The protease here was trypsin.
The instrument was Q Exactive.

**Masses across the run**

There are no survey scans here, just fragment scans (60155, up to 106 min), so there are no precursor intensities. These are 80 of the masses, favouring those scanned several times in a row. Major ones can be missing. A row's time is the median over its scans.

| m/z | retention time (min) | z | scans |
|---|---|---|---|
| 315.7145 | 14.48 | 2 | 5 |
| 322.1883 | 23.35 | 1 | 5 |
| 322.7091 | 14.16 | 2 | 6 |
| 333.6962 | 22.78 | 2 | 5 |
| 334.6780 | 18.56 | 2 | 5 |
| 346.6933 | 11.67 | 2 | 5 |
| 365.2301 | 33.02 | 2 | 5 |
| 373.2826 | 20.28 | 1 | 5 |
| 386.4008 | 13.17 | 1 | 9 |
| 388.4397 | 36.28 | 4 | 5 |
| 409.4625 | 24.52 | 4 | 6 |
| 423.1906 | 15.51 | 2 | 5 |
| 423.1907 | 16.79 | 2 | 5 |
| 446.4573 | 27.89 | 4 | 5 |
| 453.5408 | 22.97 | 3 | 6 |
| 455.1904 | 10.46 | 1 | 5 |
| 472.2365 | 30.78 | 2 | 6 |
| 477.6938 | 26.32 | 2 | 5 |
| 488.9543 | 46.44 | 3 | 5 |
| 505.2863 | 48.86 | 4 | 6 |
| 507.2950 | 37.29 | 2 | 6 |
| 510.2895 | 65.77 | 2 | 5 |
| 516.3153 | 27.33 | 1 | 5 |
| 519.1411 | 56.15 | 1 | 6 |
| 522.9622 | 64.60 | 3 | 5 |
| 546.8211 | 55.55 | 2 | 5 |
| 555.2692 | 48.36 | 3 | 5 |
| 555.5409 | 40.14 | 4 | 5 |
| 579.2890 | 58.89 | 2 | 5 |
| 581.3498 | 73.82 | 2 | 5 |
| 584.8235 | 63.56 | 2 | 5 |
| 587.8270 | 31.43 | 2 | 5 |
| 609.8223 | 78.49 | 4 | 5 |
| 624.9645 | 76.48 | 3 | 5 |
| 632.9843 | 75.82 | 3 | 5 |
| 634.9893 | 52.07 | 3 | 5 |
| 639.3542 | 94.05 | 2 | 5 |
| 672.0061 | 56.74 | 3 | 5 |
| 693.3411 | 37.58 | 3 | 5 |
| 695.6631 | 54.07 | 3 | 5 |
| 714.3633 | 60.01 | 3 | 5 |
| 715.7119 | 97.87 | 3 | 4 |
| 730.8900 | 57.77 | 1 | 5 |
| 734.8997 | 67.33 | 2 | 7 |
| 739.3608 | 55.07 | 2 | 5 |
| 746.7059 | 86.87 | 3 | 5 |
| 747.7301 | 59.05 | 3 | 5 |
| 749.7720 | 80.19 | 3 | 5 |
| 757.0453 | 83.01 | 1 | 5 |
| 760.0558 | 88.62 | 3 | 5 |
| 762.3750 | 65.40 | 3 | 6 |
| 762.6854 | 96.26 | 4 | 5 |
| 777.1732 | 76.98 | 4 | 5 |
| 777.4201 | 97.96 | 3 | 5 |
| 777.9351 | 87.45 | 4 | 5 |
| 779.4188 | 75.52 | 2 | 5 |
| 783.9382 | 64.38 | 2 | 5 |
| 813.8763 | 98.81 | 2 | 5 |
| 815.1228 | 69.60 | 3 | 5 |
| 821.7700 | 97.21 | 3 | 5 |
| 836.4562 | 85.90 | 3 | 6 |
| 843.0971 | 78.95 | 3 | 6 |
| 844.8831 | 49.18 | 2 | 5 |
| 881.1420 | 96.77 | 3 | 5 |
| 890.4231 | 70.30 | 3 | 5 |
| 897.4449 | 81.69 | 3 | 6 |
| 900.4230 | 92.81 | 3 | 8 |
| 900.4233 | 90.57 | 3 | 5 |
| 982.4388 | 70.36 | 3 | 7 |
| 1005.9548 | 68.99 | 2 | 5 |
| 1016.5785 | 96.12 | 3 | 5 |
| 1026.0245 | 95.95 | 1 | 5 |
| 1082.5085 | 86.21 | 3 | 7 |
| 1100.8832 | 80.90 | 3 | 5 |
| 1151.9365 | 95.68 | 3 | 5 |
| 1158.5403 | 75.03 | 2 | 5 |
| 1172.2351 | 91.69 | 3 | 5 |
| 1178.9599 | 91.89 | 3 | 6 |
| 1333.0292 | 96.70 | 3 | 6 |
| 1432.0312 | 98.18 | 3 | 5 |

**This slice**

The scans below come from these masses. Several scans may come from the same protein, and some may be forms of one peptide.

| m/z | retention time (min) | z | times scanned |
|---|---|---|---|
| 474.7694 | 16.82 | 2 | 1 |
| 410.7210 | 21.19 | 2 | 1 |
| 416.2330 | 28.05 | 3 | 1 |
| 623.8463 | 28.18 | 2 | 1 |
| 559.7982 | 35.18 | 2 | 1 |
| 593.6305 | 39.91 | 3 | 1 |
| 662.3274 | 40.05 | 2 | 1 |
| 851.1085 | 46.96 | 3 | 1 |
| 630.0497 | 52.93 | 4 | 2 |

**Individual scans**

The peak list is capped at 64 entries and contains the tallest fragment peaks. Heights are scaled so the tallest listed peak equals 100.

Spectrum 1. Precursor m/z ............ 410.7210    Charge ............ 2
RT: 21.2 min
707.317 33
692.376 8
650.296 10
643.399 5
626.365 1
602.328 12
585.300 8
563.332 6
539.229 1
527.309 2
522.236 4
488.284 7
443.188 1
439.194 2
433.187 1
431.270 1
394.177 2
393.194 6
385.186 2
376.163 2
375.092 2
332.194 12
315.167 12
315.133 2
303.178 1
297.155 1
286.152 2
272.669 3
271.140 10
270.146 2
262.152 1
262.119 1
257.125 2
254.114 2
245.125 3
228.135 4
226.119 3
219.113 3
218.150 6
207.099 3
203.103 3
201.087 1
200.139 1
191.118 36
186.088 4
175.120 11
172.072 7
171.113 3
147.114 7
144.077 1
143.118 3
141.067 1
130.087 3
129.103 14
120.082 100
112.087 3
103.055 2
Top hit: AFNGVNAK [0.98]
Peak labels:
147.114 → y1 +K
218.150 → y2 +A
332.194 → y3 +N
488.284 → y5 +GV
602.328 → y6 +N
219.113 → b2 +AF
129.103 → y1-H2O
130.087 → y1-NH3
200.139 → y2-H2O
315.167 → y3-NH3
585.300 → y6-NH3
191.118 → a2
144.077 → internal NG-CO
172.072 → internal NG
186.088 → internal NA
262.119 → internal FN
271.140 → internal NGV
385.186 → internal NGVN
120.082 → Imm-F
Apparently also in the isolation window: LGGAEMSR, 2+, precursor 410.70. Ions: b2 171.113, y1 175.120, b3 228.135, y2 262.152, y3 393.194, y4 522.236, y6 650.296, y7 707.317

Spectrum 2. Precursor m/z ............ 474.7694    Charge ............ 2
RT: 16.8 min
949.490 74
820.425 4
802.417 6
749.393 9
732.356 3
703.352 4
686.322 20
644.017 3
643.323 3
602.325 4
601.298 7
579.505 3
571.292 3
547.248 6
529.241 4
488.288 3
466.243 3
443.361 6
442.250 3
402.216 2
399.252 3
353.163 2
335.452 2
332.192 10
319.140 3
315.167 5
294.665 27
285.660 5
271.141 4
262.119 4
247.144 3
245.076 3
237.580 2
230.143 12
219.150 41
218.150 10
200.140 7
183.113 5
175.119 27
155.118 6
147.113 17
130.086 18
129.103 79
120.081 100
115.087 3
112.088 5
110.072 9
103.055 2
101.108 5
Relative to scan 1, the neutral mass is about 128.10 Da heavier. Recurring here: that scan's y1, y2, y3, y5 and y6.
Top hit: KAFNGVNAK [0.99]
Peak labels:
147.113 → y1 +K
218.150 → y2 +A
332.192 → y3 +N
488.288 → y5 +GV
602.325 → y6 +N
749.393 → y7 +F
820.425 → y8 +A
200.140 → b2 +KA
802.417 → b8
129.103 → y1-H2O
130.086 → y1-NH3
315.167 → y3-NH3
732.356 → y7-NH3
183.113 → b2-NH3
101.108 → a1
271.141 → internal NGV
319.140 → internal FNG
120.081 → Imm-F

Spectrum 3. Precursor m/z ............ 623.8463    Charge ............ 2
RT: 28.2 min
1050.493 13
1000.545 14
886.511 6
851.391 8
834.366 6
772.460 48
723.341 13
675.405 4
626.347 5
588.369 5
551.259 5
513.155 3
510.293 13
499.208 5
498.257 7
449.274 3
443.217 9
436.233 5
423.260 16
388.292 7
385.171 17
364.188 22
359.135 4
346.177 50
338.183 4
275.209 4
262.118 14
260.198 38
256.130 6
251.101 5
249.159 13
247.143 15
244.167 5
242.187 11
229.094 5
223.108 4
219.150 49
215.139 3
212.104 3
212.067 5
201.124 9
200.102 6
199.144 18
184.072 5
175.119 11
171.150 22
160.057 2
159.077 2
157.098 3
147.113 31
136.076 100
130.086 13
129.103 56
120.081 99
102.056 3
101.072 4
Top hit: VFNNPSAELKK [0.99]
Peak labels:
147.113 → y1 +K
275.209 → y2 +K
388.292 → y3 +L
588.369 → y5 +AE
675.405 → y6 +S
772.460 → y7 +P
886.511 → y8 +N
1000.545 → y9 +N
247.143 → b2 +VF
129.103 → y1-H2O
130.086 → y1-NH3
219.150 → a2
256.130 → internal PSA
385.171 → internal PSAE
498.257 → internal PSAEL
626.347 → internal PSAELK
102.056 → Imm-E
120.081 → Imm-F

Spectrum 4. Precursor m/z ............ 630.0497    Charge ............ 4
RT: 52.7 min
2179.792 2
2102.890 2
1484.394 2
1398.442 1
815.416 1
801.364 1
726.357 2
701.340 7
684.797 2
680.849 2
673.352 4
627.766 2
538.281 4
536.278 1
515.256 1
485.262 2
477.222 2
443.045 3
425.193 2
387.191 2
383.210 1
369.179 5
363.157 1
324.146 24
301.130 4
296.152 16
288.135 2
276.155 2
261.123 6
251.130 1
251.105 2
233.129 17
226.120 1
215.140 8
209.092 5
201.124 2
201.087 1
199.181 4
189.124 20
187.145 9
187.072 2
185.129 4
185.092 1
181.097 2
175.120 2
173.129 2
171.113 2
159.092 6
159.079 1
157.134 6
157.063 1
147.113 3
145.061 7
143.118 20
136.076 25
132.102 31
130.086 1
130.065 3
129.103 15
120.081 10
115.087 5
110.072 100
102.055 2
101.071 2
Top hit: HWTLYHNGDEDKDKLEPYSGL [0.90]
Peak labels:
132.102 → y1 +L
189.124 → y2 +G
276.155 → y3 +S
536.278 → y5 +PY
324.146 → b2 +HW
425.193 → b3 +T
538.281 → b4 +L
701.340 → b5 +Y
684.797 → b11^2
171.113 → y2-H2O
296.152 → a2
673.352 → a5
145.061 → internal SG
187.145 → internal TL-CO
215.140 → internal TL
233.129 → internal PY-CO
251.105 → internal YS
261.123 → internal PY
288.135 → internal WT
301.130 → internal YH
102.055 → Imm-E
110.072 → Imm-H
136.076 → Imm-Y
159.092 → Imm-W

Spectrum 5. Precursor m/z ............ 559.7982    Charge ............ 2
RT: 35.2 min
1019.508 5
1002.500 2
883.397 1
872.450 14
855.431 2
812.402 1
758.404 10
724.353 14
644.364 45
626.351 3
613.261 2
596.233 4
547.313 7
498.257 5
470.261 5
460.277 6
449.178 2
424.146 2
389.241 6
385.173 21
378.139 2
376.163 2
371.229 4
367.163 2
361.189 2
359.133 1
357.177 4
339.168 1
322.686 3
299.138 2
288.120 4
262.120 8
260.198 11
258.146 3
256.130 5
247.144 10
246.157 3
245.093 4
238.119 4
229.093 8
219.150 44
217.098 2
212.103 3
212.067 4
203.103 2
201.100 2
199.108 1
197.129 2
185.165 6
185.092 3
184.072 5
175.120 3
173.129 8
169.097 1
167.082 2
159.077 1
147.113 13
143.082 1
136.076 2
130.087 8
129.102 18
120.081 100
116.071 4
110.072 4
Compared with scan 3, this peptide measures about 128.10 Da lighter. Recurring here: that scan's b2 and y1. Moved by the same mass: scan 3's y3 to 260.198 (y2 here), y5 to 460.277 (y4 here), y6 to 547.313 (y5 here), y7 to 644.364 (y6 here), y8 to 758.404 (y7 here).
Top hit: VFNNPSAELK [0.99]
Peak labels:
147.113 → y1 +K
260.198 → y2 +L
389.241 → y3 +E
460.277 → y4 +A
547.313 → y5 +S
644.364 → y6 +P
322.686 → y6^2
758.404 → y7 +N
872.450 → y8 +N
1019.508 → y9 +F
247.144 → b2 +VF
361.189 → b3 +N
129.102 → y1-H2O
130.087 → y1-NH3
371.229 → y3-H2O
626.351 → y6-H2O
855.431 → y8-NH3
1002.500 → y9-NH3
219.150 → a2
159.077 → internal SA
167.082 → internal PS-H2O
185.092 → internal PS
201.100 → internal NN-CO
212.103 → internal NP
229.093 → internal NN
238.119 → internal PSA-H2O
256.130 → internal PSA
262.120 → internal FN
288.120 → internal SAE
299.138 → internal NPS
376.163 → internal FNN
385.173 → internal PSAE
498.257 → internal PSAEL
120.081 → Imm-F

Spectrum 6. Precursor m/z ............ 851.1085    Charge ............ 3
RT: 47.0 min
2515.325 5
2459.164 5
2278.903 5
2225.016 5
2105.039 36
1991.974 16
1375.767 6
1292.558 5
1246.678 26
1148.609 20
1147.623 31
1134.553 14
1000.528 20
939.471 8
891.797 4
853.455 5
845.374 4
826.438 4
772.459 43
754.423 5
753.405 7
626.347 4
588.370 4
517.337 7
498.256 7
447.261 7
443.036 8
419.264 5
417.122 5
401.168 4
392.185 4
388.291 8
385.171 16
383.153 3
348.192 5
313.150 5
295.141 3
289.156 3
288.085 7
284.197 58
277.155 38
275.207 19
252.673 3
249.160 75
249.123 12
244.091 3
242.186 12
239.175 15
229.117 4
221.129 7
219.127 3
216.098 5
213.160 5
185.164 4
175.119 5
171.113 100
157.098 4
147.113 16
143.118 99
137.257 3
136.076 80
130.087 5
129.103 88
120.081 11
Relative to scan 3, this peptide measures about 1304.63 Da heavier. The peaks in common include scan 3's y1, y2, y3, y5, y7 and y9.
Top hit: AVIYLDGDENSKVFNNPSAELKK [0.99]
Peak labels:
147.113 → y1 +K
275.207 → y2 +K
388.291 → y3 +L
517.337 → y4 +E
588.370 → y5 +A
772.459 → y7 +PS
1000.528 → y9 +NN
1147.623 → y10 +F
1246.678 → y11 +V
1991.974 → y18
2105.039 → y19 +L
1134.553 → y20^2 +Y
171.113 → b2 +AV
284.197 → b3 +I
447.261 → b4 +Y
129.103 → y1-H2O
130.087 → y1-NH3
143.118 → a2
419.264 → a4
185.164 → internal VI-CO
213.160 → internal VI
216.098 → internal EN-CO
229.117 → internal LD
242.186 → internal LK
244.091 → internal EN
249.160 → internal IY-CO
277.155 → internal IY
288.085 → internal DGD
385.171 → internal PSAE
401.168 → internal LDGD
417.122 → internal DGDE
498.256 → internal PSAEL
626.347 → internal PSAELK
120.081 → Imm-F
136.076 → Imm-Y

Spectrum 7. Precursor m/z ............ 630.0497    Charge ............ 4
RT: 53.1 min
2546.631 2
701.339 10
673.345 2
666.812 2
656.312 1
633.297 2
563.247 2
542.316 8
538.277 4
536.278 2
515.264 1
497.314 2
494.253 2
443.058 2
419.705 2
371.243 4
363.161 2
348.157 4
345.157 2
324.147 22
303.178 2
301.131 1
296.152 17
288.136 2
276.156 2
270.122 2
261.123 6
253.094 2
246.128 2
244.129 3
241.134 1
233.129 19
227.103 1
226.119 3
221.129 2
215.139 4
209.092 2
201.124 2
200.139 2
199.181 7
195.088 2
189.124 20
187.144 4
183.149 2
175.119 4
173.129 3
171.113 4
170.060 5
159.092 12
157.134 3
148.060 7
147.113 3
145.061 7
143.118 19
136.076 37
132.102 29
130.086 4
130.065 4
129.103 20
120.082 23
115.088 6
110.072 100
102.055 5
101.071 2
The same precursor as scan 4 and at about the same time. Recurring here: scan 4's b2, b4, b5, y1, y2, y3 and y5.
Top hit: HWTLYHNGDEDKDKLEPYSGL [0.90]
Peak labels:
132.102 → y1 +L
189.124 → y2 +G
276.156 → y3 +S
536.278 → y5 +PY
324.147 → b2 +HW
538.277 → b4 +TL
701.339 → b5 +Y
419.705 → b6^2 +H
171.113 → y2-H2O
296.152 → a2
673.345 → a5
145.061 → internal SG
187.144 → internal TL-CO
209.092 → internal EP-H2O
215.139 → internal TL
227.103 → internal EP
233.129 → internal PY-CO
244.129 → internal DK
261.123 → internal PY
270.122 → internal WT-H2O
288.136 → internal WT
301.131 → internal YH
348.157 → internal PYS
515.264 → internal TLYH
102.055 → Imm-E
110.072 → Imm-H
136.076 → Imm-Y
159.092 → Imm-W

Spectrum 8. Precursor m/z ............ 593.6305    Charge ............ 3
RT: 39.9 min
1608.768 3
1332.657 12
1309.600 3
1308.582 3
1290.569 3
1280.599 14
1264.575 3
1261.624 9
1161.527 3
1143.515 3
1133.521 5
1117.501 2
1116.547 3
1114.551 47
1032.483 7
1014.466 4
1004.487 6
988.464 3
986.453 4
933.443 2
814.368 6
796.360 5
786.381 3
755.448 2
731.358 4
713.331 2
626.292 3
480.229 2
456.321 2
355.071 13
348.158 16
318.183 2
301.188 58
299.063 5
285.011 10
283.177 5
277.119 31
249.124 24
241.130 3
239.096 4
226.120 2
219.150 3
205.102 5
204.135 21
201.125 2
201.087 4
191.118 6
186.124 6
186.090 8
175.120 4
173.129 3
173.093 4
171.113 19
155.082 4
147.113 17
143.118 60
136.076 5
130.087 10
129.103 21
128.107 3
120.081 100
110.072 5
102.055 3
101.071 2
Top hit: AVFEAFPQRDESTPGK [0.99]
Peak labels:
147.113 → y1 +K
204.135 → y2 +G
301.188 → y3 +P
1114.551 → y10
1261.624 → y11 +F
1332.657 → y12 +A
731.358 → y13^2 +E
1608.768 → y14 +F
171.113 → b2 +AV
318.183 → b3 +F
129.103 → y1-H2O
130.087 → y1-NH3
186.124 → y2-H2O
283.177 → y3-H2O
143.118 → a2
155.082 → internal PG
173.093 → internal EA-CO
201.087 → internal EA
226.120 → internal PQ
249.124 → internal FE-CO
277.119 → internal FE
348.158 → internal FEA
626.292 → internal PQRDE
101.071 → Imm-Q
102.055 → Imm-E
120.081 → Imm-F

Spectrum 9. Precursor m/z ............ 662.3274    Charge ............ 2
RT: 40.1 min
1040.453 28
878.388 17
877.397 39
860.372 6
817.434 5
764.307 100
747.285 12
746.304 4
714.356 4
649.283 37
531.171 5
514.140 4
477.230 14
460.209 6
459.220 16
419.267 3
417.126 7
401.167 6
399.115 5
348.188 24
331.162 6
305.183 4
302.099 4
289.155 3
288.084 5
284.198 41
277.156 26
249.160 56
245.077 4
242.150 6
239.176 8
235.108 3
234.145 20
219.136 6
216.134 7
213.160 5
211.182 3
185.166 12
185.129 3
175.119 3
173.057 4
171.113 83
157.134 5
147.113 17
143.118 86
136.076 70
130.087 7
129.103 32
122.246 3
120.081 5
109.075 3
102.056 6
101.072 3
Compared with scan 6, this peptide measures about 1227.66 Da lighter. The peaks in common include scan 6's b2, b3 and y1. Moved by the same mass: scan 6's y18 to 764.307 (y7 here).
Top hit: AVIYLDGDENSK [0.99]
Peak labels:
147.113 → y1 +K
234.145 → y2 +S
348.188 → y3 +N
477.230 → y4 +E
649.283 → y6 +GD
764.307 → y7 +D
877.397 → y8 +L
1040.453 → y9 +Y
171.113 → b2 +AV
284.198 → b3 +I
129.103 → y1-H2O
130.087 → y1-NH3
216.134 → y2-H2O
331.162 → y3-NH3
459.220 → y4-H2O
460.209 → y4-NH3
746.304 → y7-H2O
747.285 → y7-NH3
860.372 → y8-NH3
143.118 → a2
173.057 → internal DG
185.166 → internal VI-CO
213.160 → internal VI
245.077 → internal DE
249.160 → internal IY-CO
277.156 → internal IY
288.084 → internal DGD
302.099 → internal GDE
401.167 → internal LDGD
417.126 → internal DGDE
102.056 → Imm-E
136.076 → Imm-Y

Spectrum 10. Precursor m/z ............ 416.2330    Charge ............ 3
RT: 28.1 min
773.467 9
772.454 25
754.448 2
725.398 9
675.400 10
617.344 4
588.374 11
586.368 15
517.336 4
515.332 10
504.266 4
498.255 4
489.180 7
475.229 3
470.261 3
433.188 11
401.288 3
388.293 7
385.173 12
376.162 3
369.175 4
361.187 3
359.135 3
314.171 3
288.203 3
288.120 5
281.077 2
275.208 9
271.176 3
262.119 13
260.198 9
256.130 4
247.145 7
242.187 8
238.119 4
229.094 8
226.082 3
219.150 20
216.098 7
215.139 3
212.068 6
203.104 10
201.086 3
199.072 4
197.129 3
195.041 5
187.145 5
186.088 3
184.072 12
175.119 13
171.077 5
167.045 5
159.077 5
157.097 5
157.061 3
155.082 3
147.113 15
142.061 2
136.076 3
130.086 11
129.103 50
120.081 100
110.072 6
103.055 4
The same neutral mass as scan 3, in a different charge state and at about the same time. Shared peaks include scan 3's b2, y1, y2, y3, y5, y6 and y7.
Top hit: VFNNPSAELKK [0.99]
Peak labels:
147.113 → y1 +K
275.208 → y2 +K
388.293 → y3 +L
517.336 → y4 +E
588.374 → y5 +A
675.400 → y6 +S
772.454 → y7 +P
247.145 → b2 +VF
361.187 → b3 +N
475.229 → b4 +N
129.103 → y1-H2O
130.086 → y1-NH3
754.448 → y7-H2O
219.150 → a2
159.077 → internal SA
201.086 → internal AE
229.094 → internal NN
238.119 → internal PSA-H2O
242.187 → internal LK
256.130 → internal PSA
262.119 → internal FN
288.120 → internal SAE
314.171 → internal AEL
376.162 → internal FNN
385.173 → internal PSAE
498.255 → internal PSAEL
120.081 → Imm-F

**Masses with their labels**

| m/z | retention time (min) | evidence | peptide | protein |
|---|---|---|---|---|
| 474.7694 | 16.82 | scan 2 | KAFNGVNAK | Leucine Rich Repeat protein (A0A0B7H2V0) |
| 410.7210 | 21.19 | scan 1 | AFNGVNAK | Leucine Rich Repeat protein (A0A0B7H2V0) |
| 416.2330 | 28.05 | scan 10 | VFNNPSAELKK | Leucine Rich Repeat protein (A0A0B7H2V0) |
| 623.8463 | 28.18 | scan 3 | VFNNPSAELKK | Leucine Rich Repeat protein (A0A0B7H2V0) |
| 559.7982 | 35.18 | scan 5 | VFNNPSAELK | Leucine Rich Repeat protein (A0A0B7H2V0) |
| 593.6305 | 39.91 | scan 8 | AVFEAFPQRDESTPGK | Leucine Rich Repeat protein (A0A0B7H2V0) |
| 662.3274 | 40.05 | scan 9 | AVIYLDGDENSK | Leucine Rich Repeat protein (A0A0B7H2V0) |
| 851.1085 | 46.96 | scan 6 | AVIYLDGDENSKVFNNPSAELKK | Leucine Rich Repeat protein (A0A0B7H2V0) |
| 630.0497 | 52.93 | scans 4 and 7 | HWTLYHNGDEDKDKLEPYSGL | Leucine Rich Repeat protein (A0A0B7H2V0) |

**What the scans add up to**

- Scans 1, 2, 3, 4, 5, 6, 7, 8, 9 and 10: 8 peptides of Leucine Rich Repeat protein (FUT82_15790, A0A0B7H2V0, Treponema phagedenis). These scans cover residues 228-295 of its 295 residues.